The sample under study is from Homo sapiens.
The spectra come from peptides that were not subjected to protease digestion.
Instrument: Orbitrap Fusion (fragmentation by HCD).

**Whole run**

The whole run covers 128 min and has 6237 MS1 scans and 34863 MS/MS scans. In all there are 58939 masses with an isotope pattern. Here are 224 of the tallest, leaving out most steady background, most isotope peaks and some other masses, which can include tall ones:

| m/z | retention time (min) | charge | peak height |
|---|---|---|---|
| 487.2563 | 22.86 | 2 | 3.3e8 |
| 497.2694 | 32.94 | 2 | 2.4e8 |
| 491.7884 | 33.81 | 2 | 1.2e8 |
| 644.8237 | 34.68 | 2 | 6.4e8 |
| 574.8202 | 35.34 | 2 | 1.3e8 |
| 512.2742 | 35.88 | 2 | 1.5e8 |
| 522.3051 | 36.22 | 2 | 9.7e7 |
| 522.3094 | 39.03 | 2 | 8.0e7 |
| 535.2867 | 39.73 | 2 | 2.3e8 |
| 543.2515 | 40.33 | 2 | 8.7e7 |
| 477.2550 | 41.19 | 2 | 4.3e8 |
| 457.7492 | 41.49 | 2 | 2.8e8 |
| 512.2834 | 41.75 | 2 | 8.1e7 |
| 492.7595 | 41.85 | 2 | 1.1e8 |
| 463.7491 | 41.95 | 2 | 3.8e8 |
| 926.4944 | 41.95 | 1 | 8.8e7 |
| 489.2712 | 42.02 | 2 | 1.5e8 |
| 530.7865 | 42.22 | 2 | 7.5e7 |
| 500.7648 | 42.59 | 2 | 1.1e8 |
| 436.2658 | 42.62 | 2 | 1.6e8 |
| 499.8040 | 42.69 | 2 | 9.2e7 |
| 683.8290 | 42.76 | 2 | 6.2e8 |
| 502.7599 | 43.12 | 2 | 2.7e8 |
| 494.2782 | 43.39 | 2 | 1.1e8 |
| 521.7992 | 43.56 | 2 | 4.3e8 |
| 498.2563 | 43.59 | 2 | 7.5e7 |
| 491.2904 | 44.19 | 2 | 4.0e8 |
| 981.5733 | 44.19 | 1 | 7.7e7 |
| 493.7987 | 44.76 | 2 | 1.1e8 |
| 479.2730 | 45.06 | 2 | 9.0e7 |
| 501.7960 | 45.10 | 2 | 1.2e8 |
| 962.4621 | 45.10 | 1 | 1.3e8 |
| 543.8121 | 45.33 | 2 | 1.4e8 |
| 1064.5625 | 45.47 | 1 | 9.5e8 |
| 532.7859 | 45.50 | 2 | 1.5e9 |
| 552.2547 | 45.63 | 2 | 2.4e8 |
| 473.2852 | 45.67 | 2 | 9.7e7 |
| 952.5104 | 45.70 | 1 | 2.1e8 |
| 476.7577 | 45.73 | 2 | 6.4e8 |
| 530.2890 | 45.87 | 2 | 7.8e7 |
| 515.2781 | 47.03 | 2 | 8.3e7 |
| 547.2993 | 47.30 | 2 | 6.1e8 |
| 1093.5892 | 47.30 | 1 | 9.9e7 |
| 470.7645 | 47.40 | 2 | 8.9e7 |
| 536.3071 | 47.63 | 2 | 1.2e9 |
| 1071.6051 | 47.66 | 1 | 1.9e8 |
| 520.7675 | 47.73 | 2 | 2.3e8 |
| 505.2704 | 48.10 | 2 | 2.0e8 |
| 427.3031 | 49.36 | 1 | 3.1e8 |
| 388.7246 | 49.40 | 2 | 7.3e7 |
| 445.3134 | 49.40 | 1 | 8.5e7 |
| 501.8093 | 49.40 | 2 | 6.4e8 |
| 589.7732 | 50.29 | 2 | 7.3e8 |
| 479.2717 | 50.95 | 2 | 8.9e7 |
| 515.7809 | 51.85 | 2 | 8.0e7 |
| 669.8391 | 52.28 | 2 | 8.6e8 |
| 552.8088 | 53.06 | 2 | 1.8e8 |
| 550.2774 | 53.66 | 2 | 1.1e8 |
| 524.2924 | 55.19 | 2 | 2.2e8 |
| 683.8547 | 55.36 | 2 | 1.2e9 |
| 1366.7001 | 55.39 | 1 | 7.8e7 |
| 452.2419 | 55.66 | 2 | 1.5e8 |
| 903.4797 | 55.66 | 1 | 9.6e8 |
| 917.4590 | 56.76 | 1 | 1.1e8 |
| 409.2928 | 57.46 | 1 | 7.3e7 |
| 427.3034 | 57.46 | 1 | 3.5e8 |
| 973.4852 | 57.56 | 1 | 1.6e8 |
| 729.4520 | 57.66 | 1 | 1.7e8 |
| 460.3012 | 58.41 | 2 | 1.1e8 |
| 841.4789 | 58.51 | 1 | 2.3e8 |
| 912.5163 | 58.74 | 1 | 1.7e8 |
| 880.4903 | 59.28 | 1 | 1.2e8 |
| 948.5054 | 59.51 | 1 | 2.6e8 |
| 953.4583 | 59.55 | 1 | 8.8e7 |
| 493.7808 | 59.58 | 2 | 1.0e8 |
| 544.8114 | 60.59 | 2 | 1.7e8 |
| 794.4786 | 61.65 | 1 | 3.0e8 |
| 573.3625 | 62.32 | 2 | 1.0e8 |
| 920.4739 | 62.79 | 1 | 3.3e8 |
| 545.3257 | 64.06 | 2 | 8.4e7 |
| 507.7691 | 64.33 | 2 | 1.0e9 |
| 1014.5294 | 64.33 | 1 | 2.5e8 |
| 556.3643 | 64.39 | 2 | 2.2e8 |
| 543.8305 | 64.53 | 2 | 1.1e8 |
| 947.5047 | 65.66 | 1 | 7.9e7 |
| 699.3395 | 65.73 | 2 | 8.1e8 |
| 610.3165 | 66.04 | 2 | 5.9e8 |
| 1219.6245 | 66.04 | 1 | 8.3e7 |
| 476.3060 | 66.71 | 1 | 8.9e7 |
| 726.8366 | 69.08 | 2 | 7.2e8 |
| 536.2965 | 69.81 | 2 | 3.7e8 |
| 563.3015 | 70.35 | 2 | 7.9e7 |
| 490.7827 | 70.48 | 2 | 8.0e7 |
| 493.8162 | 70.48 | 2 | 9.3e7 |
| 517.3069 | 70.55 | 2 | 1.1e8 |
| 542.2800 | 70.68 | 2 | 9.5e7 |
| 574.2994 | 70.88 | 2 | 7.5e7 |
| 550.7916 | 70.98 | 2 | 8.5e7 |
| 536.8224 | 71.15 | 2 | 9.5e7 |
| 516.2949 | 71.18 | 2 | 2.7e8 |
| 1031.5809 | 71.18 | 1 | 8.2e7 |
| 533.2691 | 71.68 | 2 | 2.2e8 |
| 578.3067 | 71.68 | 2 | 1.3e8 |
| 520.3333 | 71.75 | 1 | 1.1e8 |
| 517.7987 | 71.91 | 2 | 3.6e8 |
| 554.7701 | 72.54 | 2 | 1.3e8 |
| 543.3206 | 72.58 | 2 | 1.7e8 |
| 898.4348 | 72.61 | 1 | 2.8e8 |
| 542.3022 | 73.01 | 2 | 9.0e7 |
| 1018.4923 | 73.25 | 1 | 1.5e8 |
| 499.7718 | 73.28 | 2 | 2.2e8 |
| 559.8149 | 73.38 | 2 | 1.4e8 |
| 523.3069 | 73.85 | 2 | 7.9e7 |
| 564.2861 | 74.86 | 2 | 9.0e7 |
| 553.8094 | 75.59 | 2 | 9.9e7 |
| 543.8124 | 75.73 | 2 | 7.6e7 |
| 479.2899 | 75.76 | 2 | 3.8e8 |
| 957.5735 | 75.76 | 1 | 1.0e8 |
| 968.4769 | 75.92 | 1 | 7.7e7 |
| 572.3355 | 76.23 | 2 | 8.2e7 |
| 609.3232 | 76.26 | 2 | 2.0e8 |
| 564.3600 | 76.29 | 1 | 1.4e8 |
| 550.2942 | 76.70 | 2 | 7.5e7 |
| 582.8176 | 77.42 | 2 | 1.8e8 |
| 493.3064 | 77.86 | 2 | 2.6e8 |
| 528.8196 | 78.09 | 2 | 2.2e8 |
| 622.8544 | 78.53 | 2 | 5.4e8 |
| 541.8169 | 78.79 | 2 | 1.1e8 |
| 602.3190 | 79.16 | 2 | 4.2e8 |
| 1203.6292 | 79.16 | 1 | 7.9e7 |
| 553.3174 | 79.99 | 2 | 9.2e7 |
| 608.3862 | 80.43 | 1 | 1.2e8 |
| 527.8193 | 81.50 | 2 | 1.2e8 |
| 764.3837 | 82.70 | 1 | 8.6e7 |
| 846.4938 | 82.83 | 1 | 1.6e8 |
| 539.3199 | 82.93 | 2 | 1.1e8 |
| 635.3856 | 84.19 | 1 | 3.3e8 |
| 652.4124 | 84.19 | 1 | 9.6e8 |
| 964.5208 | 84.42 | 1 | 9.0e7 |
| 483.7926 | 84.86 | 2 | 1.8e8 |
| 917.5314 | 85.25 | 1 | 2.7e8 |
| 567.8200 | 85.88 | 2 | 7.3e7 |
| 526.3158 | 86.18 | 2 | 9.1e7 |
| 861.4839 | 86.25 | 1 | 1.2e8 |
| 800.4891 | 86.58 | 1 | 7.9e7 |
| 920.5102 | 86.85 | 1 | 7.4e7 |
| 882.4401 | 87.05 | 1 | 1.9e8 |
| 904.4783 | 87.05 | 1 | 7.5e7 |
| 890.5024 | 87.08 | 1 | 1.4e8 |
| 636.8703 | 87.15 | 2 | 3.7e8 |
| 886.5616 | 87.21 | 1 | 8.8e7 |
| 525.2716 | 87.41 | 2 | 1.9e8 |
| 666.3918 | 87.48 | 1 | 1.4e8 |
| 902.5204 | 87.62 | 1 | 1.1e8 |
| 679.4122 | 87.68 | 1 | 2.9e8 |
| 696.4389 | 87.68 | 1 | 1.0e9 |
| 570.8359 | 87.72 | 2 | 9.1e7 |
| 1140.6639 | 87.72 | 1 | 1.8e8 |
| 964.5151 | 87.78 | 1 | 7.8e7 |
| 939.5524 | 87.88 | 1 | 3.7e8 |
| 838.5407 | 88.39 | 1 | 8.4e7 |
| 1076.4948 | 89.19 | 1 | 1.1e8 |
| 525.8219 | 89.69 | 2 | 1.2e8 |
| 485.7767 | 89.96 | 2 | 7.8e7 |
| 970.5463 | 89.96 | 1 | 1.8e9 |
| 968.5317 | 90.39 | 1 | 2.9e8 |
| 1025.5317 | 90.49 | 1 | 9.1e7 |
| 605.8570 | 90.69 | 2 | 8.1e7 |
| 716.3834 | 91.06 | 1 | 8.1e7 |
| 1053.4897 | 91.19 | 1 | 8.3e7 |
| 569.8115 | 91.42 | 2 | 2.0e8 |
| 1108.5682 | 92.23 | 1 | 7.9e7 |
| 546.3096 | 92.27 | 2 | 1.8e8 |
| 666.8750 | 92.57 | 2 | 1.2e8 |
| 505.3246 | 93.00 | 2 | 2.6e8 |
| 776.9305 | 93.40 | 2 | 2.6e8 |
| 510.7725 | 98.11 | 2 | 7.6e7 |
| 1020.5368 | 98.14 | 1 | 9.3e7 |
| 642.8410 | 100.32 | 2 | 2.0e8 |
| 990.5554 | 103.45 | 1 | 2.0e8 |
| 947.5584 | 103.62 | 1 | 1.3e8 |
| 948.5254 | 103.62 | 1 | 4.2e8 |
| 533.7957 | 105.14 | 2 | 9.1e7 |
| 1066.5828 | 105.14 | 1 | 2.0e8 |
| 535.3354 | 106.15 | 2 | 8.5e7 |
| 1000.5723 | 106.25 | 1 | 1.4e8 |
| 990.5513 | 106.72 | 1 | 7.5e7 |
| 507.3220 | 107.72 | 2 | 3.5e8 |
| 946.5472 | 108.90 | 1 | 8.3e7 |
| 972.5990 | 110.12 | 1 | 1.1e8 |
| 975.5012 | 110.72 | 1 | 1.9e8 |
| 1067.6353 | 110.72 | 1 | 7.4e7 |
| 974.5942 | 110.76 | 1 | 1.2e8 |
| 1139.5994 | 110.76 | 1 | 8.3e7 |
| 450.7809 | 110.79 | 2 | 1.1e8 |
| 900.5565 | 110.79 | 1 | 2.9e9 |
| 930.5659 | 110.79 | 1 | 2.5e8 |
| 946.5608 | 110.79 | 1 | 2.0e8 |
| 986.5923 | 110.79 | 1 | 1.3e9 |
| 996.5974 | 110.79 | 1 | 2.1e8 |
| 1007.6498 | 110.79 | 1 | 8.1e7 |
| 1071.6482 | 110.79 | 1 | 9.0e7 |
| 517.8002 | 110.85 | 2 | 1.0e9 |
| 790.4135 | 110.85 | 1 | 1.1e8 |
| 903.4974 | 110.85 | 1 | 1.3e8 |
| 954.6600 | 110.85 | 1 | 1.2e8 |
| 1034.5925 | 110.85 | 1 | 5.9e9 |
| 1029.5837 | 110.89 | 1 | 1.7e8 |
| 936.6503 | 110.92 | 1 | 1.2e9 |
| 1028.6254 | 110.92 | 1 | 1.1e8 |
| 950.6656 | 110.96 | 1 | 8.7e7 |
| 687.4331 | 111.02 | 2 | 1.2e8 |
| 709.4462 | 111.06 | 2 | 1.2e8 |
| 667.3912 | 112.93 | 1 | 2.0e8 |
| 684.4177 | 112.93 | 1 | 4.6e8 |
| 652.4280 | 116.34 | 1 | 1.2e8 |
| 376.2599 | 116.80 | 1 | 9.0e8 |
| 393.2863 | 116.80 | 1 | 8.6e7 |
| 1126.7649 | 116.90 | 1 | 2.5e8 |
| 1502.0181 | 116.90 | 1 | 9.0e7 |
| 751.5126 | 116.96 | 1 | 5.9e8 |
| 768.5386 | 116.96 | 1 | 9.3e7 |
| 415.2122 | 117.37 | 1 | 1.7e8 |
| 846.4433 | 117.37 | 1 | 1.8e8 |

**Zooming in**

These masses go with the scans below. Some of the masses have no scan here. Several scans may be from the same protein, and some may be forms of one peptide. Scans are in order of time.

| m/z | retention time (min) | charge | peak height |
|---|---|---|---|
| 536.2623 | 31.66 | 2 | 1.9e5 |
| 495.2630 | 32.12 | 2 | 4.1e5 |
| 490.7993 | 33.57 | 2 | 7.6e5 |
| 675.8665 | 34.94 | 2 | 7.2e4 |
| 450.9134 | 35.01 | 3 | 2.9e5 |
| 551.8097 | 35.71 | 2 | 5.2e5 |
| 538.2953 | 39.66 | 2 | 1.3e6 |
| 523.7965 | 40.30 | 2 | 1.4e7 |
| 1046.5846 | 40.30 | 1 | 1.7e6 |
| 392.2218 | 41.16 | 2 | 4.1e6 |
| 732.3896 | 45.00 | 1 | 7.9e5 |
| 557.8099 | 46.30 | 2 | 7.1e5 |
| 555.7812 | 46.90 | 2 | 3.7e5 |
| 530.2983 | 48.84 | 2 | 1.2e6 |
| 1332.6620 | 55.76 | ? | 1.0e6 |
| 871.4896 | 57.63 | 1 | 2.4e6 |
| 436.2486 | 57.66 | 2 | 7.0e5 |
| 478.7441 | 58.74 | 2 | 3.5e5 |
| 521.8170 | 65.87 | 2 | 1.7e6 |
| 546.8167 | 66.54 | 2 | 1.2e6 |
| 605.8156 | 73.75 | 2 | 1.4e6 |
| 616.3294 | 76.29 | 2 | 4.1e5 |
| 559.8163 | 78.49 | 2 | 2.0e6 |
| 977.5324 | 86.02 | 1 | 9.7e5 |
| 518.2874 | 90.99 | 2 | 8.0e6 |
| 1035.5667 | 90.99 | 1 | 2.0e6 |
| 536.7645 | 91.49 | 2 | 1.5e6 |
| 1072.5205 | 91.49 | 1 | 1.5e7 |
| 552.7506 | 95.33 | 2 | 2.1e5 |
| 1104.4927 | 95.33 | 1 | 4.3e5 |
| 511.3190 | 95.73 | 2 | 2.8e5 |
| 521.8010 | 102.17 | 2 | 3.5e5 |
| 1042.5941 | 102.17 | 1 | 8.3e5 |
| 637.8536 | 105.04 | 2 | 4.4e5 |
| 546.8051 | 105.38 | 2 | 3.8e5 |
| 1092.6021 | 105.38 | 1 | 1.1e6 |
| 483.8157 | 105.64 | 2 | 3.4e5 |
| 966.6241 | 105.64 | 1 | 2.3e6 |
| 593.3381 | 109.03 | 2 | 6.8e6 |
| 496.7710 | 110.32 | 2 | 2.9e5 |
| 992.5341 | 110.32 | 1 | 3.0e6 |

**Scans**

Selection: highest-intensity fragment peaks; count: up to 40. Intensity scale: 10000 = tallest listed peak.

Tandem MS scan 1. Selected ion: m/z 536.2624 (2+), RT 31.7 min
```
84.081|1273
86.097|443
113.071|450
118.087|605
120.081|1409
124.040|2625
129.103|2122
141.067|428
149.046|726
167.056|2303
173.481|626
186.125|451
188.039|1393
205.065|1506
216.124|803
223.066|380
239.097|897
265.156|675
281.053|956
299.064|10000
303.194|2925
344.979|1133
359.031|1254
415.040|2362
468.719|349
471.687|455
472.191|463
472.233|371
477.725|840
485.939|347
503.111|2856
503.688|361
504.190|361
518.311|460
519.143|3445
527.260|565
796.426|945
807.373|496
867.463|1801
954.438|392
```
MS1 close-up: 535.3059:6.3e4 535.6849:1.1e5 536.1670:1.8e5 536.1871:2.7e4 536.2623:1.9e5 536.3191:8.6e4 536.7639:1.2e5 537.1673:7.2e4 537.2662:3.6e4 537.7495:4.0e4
Assigned peaks: 867.463: y_9, 205.065: b_2, 120.081: imm F, 84.081: imm K-NH3, 796.426: y_8, 477.725: b_10²⁺, 265.156: y_2, 118.087: y_1, 527.260: precursor-H2O²⁺, 807.373: b_9, 141.067: b_2-CH4SO, 954.438: b_10, 468.719: b_10-H2O²⁺
Peptide: GM(ox)AGSGKTTFV
Certainty: 90%

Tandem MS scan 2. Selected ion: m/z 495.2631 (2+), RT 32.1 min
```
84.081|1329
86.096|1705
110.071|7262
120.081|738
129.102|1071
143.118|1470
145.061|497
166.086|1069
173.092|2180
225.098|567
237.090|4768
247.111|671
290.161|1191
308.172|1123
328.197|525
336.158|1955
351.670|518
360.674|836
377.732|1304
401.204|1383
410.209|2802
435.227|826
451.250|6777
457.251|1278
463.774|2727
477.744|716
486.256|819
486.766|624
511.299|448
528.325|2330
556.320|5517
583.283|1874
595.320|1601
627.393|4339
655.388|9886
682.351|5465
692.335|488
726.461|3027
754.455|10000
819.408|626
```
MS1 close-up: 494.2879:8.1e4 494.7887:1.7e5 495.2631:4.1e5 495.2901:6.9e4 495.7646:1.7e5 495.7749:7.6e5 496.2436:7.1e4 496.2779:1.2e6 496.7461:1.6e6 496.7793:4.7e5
Assigned peaks: 110.071: imm H, 682.351: y_6, 410.209: y_7²⁺, 86.096: imm L/I, 595.320: y_5, 143.118: a_2, 401.204: y_7-H2O²⁺, 290.161: b_3-H2O, 308.172: b_3, 486.256: precursor-H2O²⁺, 120.081: imm F, 819.408: y_7
Peptide: GLHSSFSRV
Certainty: 85%
Competing matches: anything else, 15%

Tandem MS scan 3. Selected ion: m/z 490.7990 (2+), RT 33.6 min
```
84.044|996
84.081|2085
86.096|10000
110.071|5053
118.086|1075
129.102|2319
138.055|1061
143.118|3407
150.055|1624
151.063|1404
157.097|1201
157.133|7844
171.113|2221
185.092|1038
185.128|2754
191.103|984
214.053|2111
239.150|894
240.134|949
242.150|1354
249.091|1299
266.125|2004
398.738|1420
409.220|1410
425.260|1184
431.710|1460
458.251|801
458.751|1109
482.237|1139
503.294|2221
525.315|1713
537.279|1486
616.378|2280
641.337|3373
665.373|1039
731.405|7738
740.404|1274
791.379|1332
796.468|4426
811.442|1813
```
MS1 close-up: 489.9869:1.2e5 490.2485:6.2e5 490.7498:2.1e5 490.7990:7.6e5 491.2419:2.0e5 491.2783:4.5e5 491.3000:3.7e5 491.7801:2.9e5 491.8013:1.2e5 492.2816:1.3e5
Assigned peaks: 86.096: imm L/I, 157.133: a_2, 110.071: imm H, 796.468: y_7, 185.128: b_2, 84.081: imm K-NH3, 525.315: y_4, 398.738: y_7²⁺, 409.220: internal-SAIH, 84.044: imm Q-NH3
Peptide: ALSAIHQKL
Certainty: 40%
Competing matches: anything else, 60%

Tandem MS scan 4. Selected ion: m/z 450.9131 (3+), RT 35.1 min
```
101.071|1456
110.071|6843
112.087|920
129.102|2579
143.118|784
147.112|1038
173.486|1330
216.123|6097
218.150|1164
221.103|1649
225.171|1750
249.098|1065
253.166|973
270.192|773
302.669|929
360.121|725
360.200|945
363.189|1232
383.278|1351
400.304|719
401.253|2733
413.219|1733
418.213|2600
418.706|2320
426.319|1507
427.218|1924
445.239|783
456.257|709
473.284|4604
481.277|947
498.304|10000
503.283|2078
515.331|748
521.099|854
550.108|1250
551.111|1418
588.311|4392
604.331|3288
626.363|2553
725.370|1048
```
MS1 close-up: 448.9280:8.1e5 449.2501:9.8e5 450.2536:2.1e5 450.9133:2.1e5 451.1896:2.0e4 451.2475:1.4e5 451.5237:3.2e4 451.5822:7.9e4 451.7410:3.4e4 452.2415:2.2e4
Assigned peaks: 498.304: b_4, 110.071: imm H, 473.284: y_4, 588.311: y_5, 418.213: y_7-H2O²⁺, 626.363: b_5, 418.706: y_7-NH3²⁺, 427.218: y_7²⁺, 101.071: imm Q, 383.278: b_3, 363.189: y_6²⁺, 725.370: y_6, 253.166: b_2-NH3, 481.277: b_4-NH3, 112.087: imm R-NH3, 445.239: precursor-NH3³⁺, 270.192: b_2, 456.257: y_4-NH3
Peptide: RLLDQHDQRGL
Certainty: 99%

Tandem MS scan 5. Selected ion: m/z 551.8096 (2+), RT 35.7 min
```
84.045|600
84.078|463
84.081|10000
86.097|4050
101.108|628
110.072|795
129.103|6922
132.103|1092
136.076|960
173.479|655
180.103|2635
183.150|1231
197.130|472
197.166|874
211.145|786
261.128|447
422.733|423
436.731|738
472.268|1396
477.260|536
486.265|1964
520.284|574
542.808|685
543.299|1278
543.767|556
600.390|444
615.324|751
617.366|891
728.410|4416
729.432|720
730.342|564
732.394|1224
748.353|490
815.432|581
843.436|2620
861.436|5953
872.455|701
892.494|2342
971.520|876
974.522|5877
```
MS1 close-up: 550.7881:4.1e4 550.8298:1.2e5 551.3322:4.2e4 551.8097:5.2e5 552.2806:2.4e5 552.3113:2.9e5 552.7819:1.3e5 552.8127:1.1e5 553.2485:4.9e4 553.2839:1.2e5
Assigned peaks: 84.081: imm K-NH3, 861.436: y_7, 974.522: y_8, 86.097: imm L/I, 543.299: precursor-NH3²⁺, 732.394: y_6, 132.103: y_1, 617.366: y_5, 971.520: b_8, 436.731: b_7²⁺, 872.455: b_7, 542.808: precursor-H2O²⁺, 101.108: a_1, 84.045: imm E-H2O, 477.260: b_8-H2O²⁺
Peptide: KLEDRETVI
Certainty: 99%

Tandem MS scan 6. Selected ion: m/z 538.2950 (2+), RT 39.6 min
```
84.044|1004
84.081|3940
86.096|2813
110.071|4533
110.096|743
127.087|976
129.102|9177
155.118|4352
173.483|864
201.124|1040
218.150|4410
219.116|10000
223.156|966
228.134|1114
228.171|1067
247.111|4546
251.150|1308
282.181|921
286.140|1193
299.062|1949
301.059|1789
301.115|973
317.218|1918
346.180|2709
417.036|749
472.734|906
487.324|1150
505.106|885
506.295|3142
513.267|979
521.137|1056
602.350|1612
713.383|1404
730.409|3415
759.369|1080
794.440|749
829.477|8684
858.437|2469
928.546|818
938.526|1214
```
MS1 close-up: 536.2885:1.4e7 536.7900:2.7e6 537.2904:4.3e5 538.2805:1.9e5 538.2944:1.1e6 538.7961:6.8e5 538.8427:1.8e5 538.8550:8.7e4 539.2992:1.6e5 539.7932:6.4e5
Assigned peaks: 219.116: a_2, 829.477: y_8, 247.111: b_2, 218.150: y_2, 84.081: imm K-NH3, 730.409: y_7, 506.295: precursor-CH4SO²⁺, 86.096: imm L/I, 346.180: b_3, 858.437: b_8, 317.218: y_3, 602.350: y_6, 713.383: y_7-NH3, 286.140: internal-DGI, 487.324: y_5, 228.134: internal-VQ, 759.369: b_7, 228.171: internal-VK, 201.124: y_2-NH3, 84.044: imm Q-NH3, 301.115: internal-QDG, 282.181: b_3-CH4SO, 928.546: y_9, 794.440: b_8-CH4SO
Peptide: M(ox)VVQDGIVKA
Certainty: 99%

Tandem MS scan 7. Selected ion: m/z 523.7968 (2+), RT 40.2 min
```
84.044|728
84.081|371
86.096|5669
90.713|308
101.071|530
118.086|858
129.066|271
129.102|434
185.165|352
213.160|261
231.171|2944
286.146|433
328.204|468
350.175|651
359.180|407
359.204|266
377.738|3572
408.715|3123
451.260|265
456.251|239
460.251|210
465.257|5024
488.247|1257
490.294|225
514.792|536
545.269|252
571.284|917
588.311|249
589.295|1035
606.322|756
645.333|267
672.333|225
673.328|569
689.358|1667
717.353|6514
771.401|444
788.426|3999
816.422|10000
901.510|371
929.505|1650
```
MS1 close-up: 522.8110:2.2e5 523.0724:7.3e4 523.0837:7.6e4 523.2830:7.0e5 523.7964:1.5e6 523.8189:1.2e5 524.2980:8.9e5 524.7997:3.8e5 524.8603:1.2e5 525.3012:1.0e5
Assigned peaks: 816.422: b_7, 717.353: b_6, 86.096: imm L/I, 465.257: b_8²⁺, 788.426: a_7, 408.715: b_7²⁺, 231.171: y_2, 689.358: a_6, 929.505: b_8, 488.247: b_4, 589.295: b_5, 571.284: b_5-H2O, 118.086: y_1, 84.044: imm E-H2O, 350.175: b_6-H2O²⁺, 514.792: precursor-H2O²⁺, 101.071: imm Q, 286.146: b_5-H2O²⁺, 359.180: b_6²⁺, 901.510: a_8, 359.204: b_3, 213.160: y_2-H2O, 456.251: b_8-H2O²⁺, 460.251: a_4
Peptide: RTTETQVLV
Certainty: 99%

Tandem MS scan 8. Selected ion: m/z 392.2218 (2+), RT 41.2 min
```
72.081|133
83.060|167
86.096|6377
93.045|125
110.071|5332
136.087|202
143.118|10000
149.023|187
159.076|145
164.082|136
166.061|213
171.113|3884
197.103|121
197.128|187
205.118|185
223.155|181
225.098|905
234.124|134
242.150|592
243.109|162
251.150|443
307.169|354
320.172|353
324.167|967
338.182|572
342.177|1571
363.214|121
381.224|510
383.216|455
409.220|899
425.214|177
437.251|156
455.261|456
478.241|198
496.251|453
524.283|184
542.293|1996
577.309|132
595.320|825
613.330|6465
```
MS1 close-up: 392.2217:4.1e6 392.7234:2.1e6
Assigned peaks: 143.118: a_2, 613.330: y_6, 86.096: imm L/I, 110.071: imm H, 171.113: b_2, 542.293: y_5, 342.177: y_3, 324.167: y_3-H2O, 225.098: internal-HS, 409.220: internal-ASLH, 595.320: y_6-H2O, 242.150: b_3, 338.182: internal-SLH, 455.261: y_4, 383.216: precursor-H2O²⁺, 251.150: internal-LH, 307.169: y_6²⁺, 320.172: internal-SLH-H2O, 205.118: y_2, 524.283: y_5-H2O, 223.155: internal-LH-CO, 425.214: internal-SLHS, 437.251: y_4-H2O, 159.076: internal-AS, 72.081: imm V, 197.103: internal-HS-CO
Peptide: GLASLHSV
Certainty: 45%
Competing matches: GLASIHSV, 45%

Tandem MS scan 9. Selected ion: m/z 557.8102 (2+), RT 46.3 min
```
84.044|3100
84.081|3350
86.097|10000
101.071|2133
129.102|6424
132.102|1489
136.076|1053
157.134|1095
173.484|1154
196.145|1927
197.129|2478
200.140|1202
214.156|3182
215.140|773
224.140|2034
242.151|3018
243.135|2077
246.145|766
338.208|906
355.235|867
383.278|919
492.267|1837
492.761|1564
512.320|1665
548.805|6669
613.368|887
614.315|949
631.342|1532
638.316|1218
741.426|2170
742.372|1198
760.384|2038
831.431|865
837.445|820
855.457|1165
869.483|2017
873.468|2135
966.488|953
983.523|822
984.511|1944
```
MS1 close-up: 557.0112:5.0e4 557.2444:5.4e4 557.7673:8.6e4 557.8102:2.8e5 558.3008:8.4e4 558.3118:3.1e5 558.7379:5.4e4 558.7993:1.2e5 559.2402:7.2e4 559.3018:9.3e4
Assigned peaks: 86.097: imm L/I, 548.805: precursor-H2O²⁺, 84.081: imm K-NH3, 214.156: a_2, 84.044: imm E-H2O, 242.151: b_2, 873.468: y_8, 101.071: a_1, 243.135: y_2-NH3, 760.384: y_7, 224.140: b_2-H2O, 492.267: b_9²⁺, 631.342: y_6, 132.102: y_1, 638.316: b_6-H2O, 200.140: internal-AK, 742.372: y_7-H2O, 855.457: b_8, 966.488: b_9-NH3, 614.315: y_6-NH3, 338.208: b_3-NH3, 355.235: b_3, 983.523: b_9, 837.445: b_8-H2O
Peptide: QLIEGDAKQL
Certainty: 99%

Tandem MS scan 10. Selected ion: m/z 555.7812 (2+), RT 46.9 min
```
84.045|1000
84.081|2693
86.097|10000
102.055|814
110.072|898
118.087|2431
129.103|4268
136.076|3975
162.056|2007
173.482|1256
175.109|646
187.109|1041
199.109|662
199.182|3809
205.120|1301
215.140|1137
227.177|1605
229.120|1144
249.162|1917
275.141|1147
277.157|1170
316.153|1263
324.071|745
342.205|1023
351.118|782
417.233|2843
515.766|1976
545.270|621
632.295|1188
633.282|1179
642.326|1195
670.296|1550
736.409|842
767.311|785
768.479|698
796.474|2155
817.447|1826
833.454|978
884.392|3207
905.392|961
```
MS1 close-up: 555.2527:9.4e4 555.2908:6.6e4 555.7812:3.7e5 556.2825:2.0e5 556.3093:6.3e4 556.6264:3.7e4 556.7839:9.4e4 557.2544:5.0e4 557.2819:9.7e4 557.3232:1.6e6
Assigned peaks: none made
Peptide: no peptide assigned

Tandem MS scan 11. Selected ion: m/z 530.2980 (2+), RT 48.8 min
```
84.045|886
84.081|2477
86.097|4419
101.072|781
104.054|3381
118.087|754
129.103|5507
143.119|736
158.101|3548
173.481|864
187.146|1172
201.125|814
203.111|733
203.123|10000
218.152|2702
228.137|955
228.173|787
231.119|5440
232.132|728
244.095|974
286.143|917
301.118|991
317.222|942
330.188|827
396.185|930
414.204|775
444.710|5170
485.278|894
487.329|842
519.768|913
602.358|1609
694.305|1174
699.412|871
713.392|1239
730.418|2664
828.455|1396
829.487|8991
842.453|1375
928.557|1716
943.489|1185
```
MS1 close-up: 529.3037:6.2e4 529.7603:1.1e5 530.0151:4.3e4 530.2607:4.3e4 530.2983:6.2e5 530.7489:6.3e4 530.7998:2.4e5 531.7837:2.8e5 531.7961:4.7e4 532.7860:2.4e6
Against scan 6, this peptide measures about 15.99 Da lighter. Shared peaks include that scan's y_2, y_3, y_5, y_6, y_7, y_8 and y_9. Moved by the same mass: scan 6's b_2 to 231.119, b_3 to 330.188, b_8 to 842.453.
Assigned peaks: 203.123: a_2, 829.487: y_8, 231.119: b_2, 86.097: imm L/I, 104.054: imm M, 218.152: y_2, 730.418: y_7, 84.081: imm K-NH3, 928.557: y_9, 602.358: y_6, 842.453: b_8, 713.392: y_7-NH3, 301.118: internal-QDG, 244.095: internal-QD, 228.137: internal-VQ, 317.222: y_3, 286.143: internal-DGI, 84.045: imm Q-NH3, 487.329: y_5, 330.188: b_3, 201.125: y_2-NH3, 228.173: internal-VK, 101.072: imm Q, 414.204: internal-QDGI
Peptide: MVVQDGIVKA
Certainty: 99%

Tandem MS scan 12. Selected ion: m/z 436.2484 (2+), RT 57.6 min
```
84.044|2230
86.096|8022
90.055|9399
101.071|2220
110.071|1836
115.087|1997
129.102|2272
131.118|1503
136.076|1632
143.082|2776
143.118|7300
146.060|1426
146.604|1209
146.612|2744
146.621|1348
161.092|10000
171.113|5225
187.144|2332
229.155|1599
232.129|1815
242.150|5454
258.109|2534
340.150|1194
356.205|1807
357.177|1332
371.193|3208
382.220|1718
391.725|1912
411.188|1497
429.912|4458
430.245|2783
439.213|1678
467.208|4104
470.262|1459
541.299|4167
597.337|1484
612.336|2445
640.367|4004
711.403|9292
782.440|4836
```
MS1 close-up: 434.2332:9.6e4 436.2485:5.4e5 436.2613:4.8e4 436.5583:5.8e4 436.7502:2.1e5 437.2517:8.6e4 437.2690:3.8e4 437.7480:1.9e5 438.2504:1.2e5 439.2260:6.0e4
Assigned peaks: 161.092: y_2, 90.055: y_1, 711.403: b_7, 86.096: imm L/I, 143.118: a_2, 242.150: internal-LQ, 171.113: b_2, 782.440: b_8, 541.299: b_5, 640.367: b_6, 371.193: internal-LQE, 143.082: y_2-H2O, 258.109: internal-QE, 84.044: imm E-H2O, 101.071: imm Q, 232.129: y_3, 470.262: internal-VLQE, 357.177: internal-QEV
Peptide: AVLQEVAAA
Certainty: 98%

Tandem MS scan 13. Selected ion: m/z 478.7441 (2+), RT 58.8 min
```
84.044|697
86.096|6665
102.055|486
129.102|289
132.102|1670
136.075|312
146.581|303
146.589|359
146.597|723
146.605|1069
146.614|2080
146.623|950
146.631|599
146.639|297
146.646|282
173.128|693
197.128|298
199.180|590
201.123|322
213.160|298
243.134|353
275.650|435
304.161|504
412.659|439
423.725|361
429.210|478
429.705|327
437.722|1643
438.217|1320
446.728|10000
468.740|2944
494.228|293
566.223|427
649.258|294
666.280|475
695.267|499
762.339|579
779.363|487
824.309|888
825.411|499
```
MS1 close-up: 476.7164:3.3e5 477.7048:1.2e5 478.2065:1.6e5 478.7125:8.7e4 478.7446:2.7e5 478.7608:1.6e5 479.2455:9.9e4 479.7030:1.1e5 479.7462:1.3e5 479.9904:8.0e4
Assigned peaks: none made
Peptide: unknown

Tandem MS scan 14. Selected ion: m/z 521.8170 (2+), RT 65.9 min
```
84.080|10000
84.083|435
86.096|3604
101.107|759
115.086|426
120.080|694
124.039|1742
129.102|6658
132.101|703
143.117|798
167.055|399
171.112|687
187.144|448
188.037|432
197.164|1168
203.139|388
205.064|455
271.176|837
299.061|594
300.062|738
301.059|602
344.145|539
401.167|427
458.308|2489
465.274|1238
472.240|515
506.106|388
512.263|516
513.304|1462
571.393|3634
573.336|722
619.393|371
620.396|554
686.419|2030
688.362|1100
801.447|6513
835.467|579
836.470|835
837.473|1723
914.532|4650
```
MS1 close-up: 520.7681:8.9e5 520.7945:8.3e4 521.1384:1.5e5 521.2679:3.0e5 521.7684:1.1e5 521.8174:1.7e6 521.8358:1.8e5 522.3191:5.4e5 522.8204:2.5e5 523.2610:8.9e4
Assigned peaks: 84.080: imm K-NH3, 801.447: y_7, 914.532: y_8, 571.393: y_5, 86.096: imm L/I, 458.308: y_4, 686.419: y_6, 513.304: precursor-NH3²⁺, 271.176: y_2-NH3, 143.117: internal-LG-CO, 101.107: a_1, 132.101: y_1, 171.112: internal-LG, 344.145: internal-LDD, 472.240: b_4, 401.167: internal-DDLG
Peptide: KLDDLGLRL
Certainty: 99%

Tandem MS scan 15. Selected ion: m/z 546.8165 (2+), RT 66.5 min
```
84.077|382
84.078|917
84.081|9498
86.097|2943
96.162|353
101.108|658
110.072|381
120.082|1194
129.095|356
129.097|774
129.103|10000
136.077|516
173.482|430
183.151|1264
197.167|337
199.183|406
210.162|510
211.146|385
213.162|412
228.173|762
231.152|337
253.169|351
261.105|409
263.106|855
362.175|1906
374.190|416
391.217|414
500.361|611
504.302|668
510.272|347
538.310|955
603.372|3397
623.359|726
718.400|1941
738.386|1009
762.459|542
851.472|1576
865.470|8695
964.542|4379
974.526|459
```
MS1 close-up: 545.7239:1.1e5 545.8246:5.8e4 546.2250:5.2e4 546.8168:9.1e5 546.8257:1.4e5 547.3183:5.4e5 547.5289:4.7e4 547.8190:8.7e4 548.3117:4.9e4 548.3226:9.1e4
Assigned peaks: 84.081: imm K-NH3, 865.470: y_7, 964.542: y_8, 603.372: y_5, 86.097: imm L/I, 718.400: y_6, 362.175: internal-VFD, 120.082: imm F, 538.310: precursor-NH3²⁺, 263.106: internal-FD, 228.173: b_2, 504.302: y_4, 101.108: a_1, 210.162: b_2-H2O, 374.190: y_3-NH3, 391.217: y_3, 213.162: internal-VI, 261.105: y_2-NH3, 211.146: b_2-NH3
Peptide: KVFDVIIRC
Certainty: 99%

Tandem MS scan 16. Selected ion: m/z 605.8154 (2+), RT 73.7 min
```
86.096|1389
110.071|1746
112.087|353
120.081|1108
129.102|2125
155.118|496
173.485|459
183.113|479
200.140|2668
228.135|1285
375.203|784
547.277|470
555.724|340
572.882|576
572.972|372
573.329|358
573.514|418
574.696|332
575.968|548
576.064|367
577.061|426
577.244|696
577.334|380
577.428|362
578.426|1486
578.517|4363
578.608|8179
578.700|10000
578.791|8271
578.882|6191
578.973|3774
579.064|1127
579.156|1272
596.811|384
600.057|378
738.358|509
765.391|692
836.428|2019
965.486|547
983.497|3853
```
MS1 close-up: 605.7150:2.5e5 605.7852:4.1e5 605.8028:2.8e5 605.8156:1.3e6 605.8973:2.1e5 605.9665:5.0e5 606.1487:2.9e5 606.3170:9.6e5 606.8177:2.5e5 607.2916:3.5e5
Assigned peaks: 983.497: y_8, 200.140: a_2, 836.428: y_7, 86.096: imm L/I, 228.135: b_2, 120.081: imm F, 375.203: b_3, 765.391: y_6, 965.486: b_8, 596.811: precursor-H2O²⁺, 112.087: imm R-NH3
Peptide: NLFATRFDQV
Certainty: 99%

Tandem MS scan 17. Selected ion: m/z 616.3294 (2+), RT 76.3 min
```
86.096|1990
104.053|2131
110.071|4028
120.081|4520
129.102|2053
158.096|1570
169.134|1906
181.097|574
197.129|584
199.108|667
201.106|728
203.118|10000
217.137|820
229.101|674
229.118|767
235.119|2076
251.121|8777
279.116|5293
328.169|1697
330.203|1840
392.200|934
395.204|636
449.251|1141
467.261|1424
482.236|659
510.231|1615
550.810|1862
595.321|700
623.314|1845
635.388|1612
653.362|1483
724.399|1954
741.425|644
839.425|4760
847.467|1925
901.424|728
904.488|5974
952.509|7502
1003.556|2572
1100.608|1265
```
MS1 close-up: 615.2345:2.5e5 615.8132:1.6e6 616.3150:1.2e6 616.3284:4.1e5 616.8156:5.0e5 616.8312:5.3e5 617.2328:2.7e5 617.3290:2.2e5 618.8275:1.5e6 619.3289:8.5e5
Assigned peaks: 904.488: y_8, 1003.556: y_9, 104.053: imm M, 86.096: imm L/I, 847.467: y_7, 550.810: y_10²⁺, 328.169: b_3, 635.388: y_5, 1100.608: y_10, 201.106: a_2, 229.101: b_2
Peptide: MPVGPDAILRY
Certainty: 99%
Likely co-fragmented peptide: FMIDASVHPTL [z=2] - 279.116: b_2, 330.203: y_3, 392.200: b_3, 467.261: y_4, 653.362: y_6, 724.399: y_7, 839.425: y_8, 901.424: b_8, 952.509: y_9

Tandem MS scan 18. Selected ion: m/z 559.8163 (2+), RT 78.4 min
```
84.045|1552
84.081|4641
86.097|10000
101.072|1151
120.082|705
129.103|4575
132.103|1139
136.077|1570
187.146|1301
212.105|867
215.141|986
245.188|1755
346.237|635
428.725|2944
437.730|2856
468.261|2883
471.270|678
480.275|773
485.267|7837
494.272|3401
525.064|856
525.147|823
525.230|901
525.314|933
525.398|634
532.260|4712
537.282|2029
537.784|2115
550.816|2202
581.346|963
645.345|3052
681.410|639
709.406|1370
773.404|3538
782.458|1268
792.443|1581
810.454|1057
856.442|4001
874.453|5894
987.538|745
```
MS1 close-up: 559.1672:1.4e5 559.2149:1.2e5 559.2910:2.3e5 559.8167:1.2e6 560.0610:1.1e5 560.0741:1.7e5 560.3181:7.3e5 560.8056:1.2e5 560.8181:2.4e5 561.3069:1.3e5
Assigned peaks: 86.097: imm L/I, 485.267: b_8-H2O²⁺, 874.453: b_7, 532.260: b_4, 856.442: b_7-H2O, 773.404: b_6, 494.272: b_8²⁺, 645.345: b_5, 428.725: b_7-H2O²⁺, 468.261: b_4-CH4SO, 437.730: b_7²⁺, 550.816: precursor-H2O²⁺, 245.188: y_2, 84.045: imm Q-NH3, 709.406: b_6-CH4SO, 187.146: internal-TL-CO, 101.072: imm Q, 132.103: y_1, 810.454: b_7-CH4SO, 215.141: internal-TL, 581.346: b_5-CH4SO, 987.538: b_8, 346.237: y_3
Peptide: M(ox)IRDIQTLL
Certainty: 99%

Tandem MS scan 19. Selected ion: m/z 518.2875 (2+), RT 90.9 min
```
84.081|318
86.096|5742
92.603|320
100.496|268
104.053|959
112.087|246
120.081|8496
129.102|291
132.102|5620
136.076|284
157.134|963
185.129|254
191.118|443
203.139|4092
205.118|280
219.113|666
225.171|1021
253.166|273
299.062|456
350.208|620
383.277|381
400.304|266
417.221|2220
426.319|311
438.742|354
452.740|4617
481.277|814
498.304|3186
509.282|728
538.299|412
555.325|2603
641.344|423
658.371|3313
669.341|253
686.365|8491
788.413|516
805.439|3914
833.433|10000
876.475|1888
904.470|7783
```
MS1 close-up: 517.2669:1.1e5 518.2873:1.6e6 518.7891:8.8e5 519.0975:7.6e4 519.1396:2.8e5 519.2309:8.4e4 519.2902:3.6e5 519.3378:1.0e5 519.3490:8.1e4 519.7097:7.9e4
Assigned peaks: 833.433: b_7, 120.081: imm F, 686.365: b_6, 904.470: b_8, 86.096: imm L/I, 132.102: y_1, 452.740: b_8²⁺, 203.139: y_2, 805.439: a_7, 658.371: a_6, 498.304: b_4, 555.325: b_5, 417.221: b_7²⁺, 876.475: a_8, 104.053: imm M, 481.277: b_4-NH3, 509.282: precursor-H2O²⁺, 219.113: internal-FA, 350.208: y_3, 191.118: internal-FA-CO, 538.299: b_5-NH3, 383.277: b_3, 253.166: b_2-NH3, 185.129: y_2-H2O, 669.341: b_6-NH3, 112.087: imm R-NH3
Peptide: RILDGMFAI
Certainty: 99%

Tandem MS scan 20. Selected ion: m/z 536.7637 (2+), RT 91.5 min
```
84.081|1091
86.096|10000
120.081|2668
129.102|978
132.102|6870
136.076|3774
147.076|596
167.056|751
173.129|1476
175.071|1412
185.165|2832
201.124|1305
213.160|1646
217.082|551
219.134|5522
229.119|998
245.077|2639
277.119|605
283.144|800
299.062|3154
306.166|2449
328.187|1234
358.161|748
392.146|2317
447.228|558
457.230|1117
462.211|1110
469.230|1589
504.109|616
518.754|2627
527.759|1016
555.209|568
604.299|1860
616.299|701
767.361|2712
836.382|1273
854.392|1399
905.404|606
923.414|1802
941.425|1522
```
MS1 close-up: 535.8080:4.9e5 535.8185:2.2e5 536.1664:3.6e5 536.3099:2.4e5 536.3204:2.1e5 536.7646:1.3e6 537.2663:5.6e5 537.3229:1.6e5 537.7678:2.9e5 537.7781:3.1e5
Assigned peaks: 86.096: imm L/I, 132.102: y_1, 219.134: y_2, 136.076: imm Y, 185.165: a_2, 767.361: b_6, 120.081: imm F, 245.077: internal-DE, 306.166: y_3, 392.146: internal-DEF, 604.299: b_5, 923.414: b_8-H2O, 213.160: b_2, 469.230: y_4, 941.425: b_8, 175.071: internal-SS, 854.392: b_7, 201.124: y_2-H2O, 836.382: b_7-H2O, 328.187: b_3, 457.230: b_4, 527.759: precursor-H2O²⁺, 229.119: internal-LD, 358.161: internal-LDE, 616.299: y_5, 277.119: internal-EF, 147.076: internal-SS-CO, 555.209: internal-DEFY, 217.082: internal-DE-CO
Peptide: VLDEFYSSL
Certainty: 99%

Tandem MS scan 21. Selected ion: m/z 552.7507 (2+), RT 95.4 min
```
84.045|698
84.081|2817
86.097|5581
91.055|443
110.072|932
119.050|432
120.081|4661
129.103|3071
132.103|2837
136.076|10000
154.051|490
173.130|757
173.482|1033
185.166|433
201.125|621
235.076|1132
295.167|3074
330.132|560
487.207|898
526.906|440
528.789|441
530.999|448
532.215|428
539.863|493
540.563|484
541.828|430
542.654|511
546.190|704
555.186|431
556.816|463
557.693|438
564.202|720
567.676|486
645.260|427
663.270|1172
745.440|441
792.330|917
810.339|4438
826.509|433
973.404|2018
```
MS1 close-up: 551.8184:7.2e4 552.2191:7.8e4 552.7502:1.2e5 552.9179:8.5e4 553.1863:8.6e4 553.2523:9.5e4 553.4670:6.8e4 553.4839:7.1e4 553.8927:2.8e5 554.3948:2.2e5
Assigned peaks: 136.076: imm Y, 86.097: imm L/I, 120.081: imm F, 810.339: b_7, 295.167: y_2, 132.103: y_1, 973.404: b_8, 663.270: b_6, 235.076: b_2, 792.330: b_7-H2O, 564.202: b_5, 546.190: b_5-H2O, 330.132: internal-VDD, 645.260: b_6-H2O
Peptide: SM(ox)VDDVFYI
Certainty: 99%

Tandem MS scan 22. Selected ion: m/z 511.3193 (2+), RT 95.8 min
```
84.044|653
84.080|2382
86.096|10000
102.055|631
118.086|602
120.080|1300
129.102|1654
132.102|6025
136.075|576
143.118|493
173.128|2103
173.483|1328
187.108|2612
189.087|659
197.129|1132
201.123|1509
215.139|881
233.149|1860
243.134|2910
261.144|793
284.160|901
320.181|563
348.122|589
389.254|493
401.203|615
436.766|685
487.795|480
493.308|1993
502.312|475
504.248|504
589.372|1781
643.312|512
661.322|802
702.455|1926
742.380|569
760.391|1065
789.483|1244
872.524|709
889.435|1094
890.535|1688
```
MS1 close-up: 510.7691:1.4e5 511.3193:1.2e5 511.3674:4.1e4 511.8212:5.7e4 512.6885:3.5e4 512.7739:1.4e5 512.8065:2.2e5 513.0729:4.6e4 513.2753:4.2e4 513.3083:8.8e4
Assigned peaks: 86.096: imm L/I, 132.102: y_1, 84.080: imm K-NH3, 173.128: internal-SL-CO, 702.455: b_6, 233.149: y_2, 589.372: b_5, 890.535: b_8, 201.123: internal-SL, 120.080: imm F, 789.483: b_7, 215.139: y_2-H2O, 872.524: b_8-H2O, 436.766: b_8-H2O²⁺, 189.087: internal-ST, 320.181: y_3, 389.254: b_3, 502.312: precursor-H2O²⁺
Peptide: FLKSLLSTL
Certainty: 90%

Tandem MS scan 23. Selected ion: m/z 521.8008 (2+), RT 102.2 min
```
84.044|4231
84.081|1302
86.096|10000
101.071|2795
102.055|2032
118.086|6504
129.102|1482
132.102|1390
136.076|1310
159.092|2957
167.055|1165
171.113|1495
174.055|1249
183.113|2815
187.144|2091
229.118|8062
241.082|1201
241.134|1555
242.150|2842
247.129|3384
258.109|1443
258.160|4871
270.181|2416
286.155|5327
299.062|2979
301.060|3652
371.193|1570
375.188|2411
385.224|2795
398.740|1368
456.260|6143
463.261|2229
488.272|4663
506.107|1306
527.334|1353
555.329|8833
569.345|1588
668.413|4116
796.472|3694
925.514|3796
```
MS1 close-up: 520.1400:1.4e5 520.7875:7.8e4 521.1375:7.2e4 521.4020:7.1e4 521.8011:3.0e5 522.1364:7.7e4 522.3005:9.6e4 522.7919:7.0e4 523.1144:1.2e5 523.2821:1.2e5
Assigned peaks: 86.096: imm L/I, 555.329: b_5, 229.118: y_2-H2O, 118.086: y_1, 456.260: b_4, 286.155: b_2, 258.160: a_2, 488.272: y_4, 84.044: imm E-H2O, 668.413: b_6, 925.514: b_8, 796.472: b_7, 247.129: y_2, 159.092: imm W, 242.150: internal-LQ, 101.071: imm Q, 385.224: b_3, 270.181: internal-VVA, 375.188: y_3, 102.055: imm E, 371.193: internal-LQE, 171.113: internal-VA, 258.109: internal-QE, 527.334: a_5
Peptide: WVVAVLQEV
Certainty: 98%

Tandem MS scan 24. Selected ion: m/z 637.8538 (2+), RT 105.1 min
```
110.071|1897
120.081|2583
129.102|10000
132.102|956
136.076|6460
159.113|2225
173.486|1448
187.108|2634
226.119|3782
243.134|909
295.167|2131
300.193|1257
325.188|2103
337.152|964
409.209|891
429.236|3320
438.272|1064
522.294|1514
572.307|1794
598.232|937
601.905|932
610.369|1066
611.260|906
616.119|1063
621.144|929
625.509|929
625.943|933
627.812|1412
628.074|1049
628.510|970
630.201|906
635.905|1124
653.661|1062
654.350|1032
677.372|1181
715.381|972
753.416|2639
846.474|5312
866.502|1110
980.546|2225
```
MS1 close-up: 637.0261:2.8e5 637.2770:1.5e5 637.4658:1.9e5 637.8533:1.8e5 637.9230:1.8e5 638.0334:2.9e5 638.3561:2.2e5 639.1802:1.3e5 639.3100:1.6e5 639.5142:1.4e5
Assigned peaks: 136.076: imm Y, 846.474: y_7, 226.119: internal-PQ, 429.236: b_4, 753.416: b_7, 187.108: b_2, 159.113: a_2, 980.546: b_9, 295.167: y_2, 325.188: internal-PQV, 522.294: y_4, 300.193: b_3, 866.502: b_8, 438.272: internal-PQVL, 654.350: b_6, 715.381: internal-PQVLNY, 132.102: y_1, 243.134: internal-LE, 409.209: y_3
Peptide: SVLEPQVLNYL
Certainty: 99%

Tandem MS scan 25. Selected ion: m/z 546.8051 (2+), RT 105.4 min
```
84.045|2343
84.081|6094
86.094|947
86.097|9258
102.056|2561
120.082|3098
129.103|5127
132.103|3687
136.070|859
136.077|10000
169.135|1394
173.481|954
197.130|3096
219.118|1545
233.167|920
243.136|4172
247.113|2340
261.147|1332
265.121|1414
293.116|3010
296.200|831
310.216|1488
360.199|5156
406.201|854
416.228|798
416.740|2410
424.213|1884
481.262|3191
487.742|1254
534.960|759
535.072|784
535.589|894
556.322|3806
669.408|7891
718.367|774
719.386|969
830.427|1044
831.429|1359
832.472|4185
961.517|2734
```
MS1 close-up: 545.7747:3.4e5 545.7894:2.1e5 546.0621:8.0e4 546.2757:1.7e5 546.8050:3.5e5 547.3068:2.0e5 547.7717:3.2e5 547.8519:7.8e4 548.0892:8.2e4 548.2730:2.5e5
Assigned peaks: 136.077: imm Y, 86.097: imm L/I, 669.408: b_6, 360.199: b_3, 832.472: b_7, 243.136: y_2-H2O, 556.322: b_5, 132.103: y_1, 197.130: internal-PV, 293.116: internal-YE, 961.517: b_8, 102.056: imm E, 84.045: imm E-H2O, 247.113: b_2, 424.213: y_3, 219.118: a_2, 310.216: internal-VLP, 265.121: internal-YE-CO, 169.135: internal-PV-CO, 261.147: y_2, 406.201: y_3-H2O, 296.200: b_3-CH4SO
Peptide: M(ox)VLPVIYEL
Certainty: 99%

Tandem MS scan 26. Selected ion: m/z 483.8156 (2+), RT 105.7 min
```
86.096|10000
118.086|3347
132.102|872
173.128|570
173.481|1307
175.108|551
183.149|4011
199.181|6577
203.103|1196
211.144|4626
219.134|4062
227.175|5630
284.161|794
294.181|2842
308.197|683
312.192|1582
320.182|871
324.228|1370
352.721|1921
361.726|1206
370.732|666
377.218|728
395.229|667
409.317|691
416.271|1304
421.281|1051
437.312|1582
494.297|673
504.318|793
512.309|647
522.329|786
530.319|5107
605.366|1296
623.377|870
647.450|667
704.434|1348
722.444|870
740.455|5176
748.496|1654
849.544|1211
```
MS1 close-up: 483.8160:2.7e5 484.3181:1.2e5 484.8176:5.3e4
Assigned peaks: 86.096: imm L/I, 199.181: a_2, 227.175: b_2, 740.455: y_7, 530.319: y_5, 211.144: internal-LP, 219.134: y_2, 183.149: internal-LP-CO, 118.086: y_1, 294.181: internal-PLT-H2O, 748.496: b_7, 312.192: internal-PLT, 437.312: b_4, 324.228: b_3, 849.544: b_8, 203.103: internal-TT, 421.281: internal-LPLP, 320.182: y_3, 623.377: internal-PLPLTT, 722.444: y_7-H2O, 522.329: internal-PLPLT, 409.317: a_4, 308.197: internal-PLP, 647.450: b_6, 512.309: y_5-H2O, 175.108: internal-TT-CO
Peptide: LLPLPLTTV
Certainty: 99%

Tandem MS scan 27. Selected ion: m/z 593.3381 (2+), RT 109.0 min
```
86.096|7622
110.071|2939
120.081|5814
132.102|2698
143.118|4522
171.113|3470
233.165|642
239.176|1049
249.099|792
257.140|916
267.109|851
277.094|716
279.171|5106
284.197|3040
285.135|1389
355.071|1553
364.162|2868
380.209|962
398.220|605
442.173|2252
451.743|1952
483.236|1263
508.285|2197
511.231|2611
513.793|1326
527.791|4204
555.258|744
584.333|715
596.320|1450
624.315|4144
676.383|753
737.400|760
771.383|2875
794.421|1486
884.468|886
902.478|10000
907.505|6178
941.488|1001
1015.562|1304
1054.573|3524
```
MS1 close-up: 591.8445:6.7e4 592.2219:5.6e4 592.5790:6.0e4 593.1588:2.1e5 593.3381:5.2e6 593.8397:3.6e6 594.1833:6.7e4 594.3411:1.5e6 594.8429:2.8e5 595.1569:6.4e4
Assigned peaks: 902.478: y_7, 86.096: imm L/I, 907.505: b_8, 120.081: imm F, 279.171: y_2, 143.118: a_2, 527.791: b_9²⁺, 624.315: internal-PEHFL, 1054.573: b_9, 171.113: b_2, 284.197: b_3, 110.071: imm H, 771.383: internal-PEHFLF, 364.162: internal-PEH, 132.102: y_1, 511.231: internal-PEHF, 508.285: y_8²⁺, 451.743: y_7²⁺, 794.421: b_7, 285.135: internal-HF, 1015.562: y_8, 257.140: internal-HF-CO, 884.468: y_7-H2O, 267.109: internal-EH, 249.099: internal-EH-H2O, 676.383: y_5, 584.333: precursor-H2O²⁺, 398.220: internal-HFL
Peptide: GLLPEHFLFL
Certainty: 99%

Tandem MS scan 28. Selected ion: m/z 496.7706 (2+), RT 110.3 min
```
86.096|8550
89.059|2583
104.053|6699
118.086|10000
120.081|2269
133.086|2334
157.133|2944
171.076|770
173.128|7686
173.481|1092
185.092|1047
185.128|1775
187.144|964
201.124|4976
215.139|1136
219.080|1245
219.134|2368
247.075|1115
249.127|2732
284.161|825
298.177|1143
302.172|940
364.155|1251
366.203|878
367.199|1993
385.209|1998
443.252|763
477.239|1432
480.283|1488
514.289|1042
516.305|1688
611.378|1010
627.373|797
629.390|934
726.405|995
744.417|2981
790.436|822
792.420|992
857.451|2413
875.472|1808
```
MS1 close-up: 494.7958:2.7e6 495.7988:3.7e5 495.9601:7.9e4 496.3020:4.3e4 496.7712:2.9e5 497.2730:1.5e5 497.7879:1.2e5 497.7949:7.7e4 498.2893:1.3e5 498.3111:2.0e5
Assigned peaks: 118.086: y_1, 86.096: imm L/I, 173.128: a_2, 104.053: imm M, 201.124: b_2, 744.417: b_7, 249.127: y_2, 857.451: b_8-H2O, 385.209: b_4-H2O, 516.305: b_5, 477.239: y_4, 364.155: y_3, 219.080: internal-DM-CO, 215.139: internal-LT, 247.075: internal-DM, 611.378: b_6-H2O, 726.405: b_7-H2O, 792.420: y_7, 187.144: internal-LT-CO, 302.172: b_3, 629.390: b_6, 284.161: b_3-H2O, 443.252: internal-TILD
Peptide: SLTTILDMV
Certainty: 99%

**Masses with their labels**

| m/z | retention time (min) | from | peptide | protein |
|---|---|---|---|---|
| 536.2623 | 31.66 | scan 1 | GM(ox)AGSGKTTFV | GPN1 |
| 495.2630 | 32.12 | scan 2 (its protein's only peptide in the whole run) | GLHSSFSRV | ZBTB5 (rests on one peptide) |
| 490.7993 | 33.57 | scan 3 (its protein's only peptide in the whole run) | ALSAIHQKL (only a guess) | EXOC2, if the peptide is right (rests on one peptide) |
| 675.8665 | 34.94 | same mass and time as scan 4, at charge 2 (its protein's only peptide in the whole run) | RLLDQHDQRGL | GTF2E2 (rests on one peptide) |
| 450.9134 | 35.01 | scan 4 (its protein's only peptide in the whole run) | RLLDQHDQRGL | GTF2E2 (rests on one peptide) |
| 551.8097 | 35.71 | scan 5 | KLEDRETVI | DCTN1 |
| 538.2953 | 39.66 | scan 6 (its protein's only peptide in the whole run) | M(ox)VVQDGIVKA | PRDX5 (rests on one peptide) |
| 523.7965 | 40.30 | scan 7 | RTTETQVLV | HARS1 |
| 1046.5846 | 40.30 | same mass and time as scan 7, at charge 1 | RTTETQVLV | HARS1 |
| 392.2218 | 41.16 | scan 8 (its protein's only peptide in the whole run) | GLASLHSV (I or L uncertain) | MATCAP1 (or a close relative) (rests on one peptide) |
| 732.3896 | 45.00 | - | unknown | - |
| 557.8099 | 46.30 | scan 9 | QLIEGDAKQL | COG4 |
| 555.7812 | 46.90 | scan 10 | unknown | - |
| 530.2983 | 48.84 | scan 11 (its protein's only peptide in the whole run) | MVVQDGIVKA | PRDX5 (rests on one peptide) |
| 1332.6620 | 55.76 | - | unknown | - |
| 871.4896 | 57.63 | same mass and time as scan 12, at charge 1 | AVLQEVAAA | DCTN1 |
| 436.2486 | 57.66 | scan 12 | AVLQEVAAA | DCTN1 |
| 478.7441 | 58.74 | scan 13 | unknown | - |
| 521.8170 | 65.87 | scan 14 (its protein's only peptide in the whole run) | KLDDLGLRL | KDM7A (rests on one peptide) |
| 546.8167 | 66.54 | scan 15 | KVFDVIIRC | HARS1 |
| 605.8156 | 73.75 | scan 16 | NLFATRFDQV | GPN1 |
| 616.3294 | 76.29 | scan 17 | MPVGPDAILRY | BAG6 |
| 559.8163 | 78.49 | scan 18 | M(ox)IRDIQTLL | BAG6 |
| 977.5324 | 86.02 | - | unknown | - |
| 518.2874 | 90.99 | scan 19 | RILDGMFAI | HARS1 |
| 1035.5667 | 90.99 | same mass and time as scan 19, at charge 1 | RILDGMFAI | HARS1 |
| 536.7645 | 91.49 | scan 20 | VLDEFYSSL | GPN1 |
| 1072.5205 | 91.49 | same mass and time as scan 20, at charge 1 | VLDEFYSSL | GPN1 |
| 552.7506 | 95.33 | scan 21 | SM(ox)VDDVFYI | COG4 |
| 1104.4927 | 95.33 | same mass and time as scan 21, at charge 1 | SM(ox)VDDVFYI | COG4 |
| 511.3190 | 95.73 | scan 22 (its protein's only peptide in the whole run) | FLKSLLSTL | STRCP1 (or a close relative) (rests on one peptide) |
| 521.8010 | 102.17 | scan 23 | WVVAVLQEV | DCTN1 |
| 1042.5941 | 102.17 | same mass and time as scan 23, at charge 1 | WVVAVLQEV | DCTN1 |
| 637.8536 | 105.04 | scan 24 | SVLEPQVLNYL | ECPAS |
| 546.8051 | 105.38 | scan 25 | M(ox)VLPVIYEL | KNTC1 |
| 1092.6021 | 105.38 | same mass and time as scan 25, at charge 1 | M(ox)VLPVIYEL | KNTC1 |
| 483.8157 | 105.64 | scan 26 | LLPLPLTTV | SDC3 |
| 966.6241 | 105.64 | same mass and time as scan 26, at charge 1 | LLPLPLTTV | SDC3 |
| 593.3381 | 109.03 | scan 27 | GLLPEHFLFL | STAT6 |
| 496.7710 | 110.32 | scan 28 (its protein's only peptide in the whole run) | SLTTILDMV | PTPDC1 (rests on one peptide) |
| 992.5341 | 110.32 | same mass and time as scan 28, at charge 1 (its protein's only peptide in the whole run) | SLTTILDMV | PTPDC1 (rests on one peptide) |

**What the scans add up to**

- Scans 1, 16 and 20: 3 peptides of GPN-loop GTPase 1 (GPN1, Q9HCN4). These scans cover residues 26-36, 96-105 and 230-238 of its 374 residues.
- Scans 5, 12 and 23: 3 peptides of Dynactin subunit 1 (DCTN1, Q14203). These scans cover residues 836-847 and 944-952 of its 1278 residues.
- Scans 7, 15 and 19: 3 peptides of Histidine--tRNA ligase, cytoplasmic (HARS1, P12081). These scans cover residues 75-83, 215-223 and 405-413 of its 509 residues.
- Scans 9 and 21: 2 peptides of Conserved oligomeric Golgi complex subunit 4 (COG4, Q9H9E3). These scans cover residues 85-94 and 449-457 of its 785 residues.
- Scans 17 and 18: 2 peptides of Large proline-rich protein BAG6 (BAG6, P46379). These scans cover residues 172-180 and 929-939 of its 1132 residues.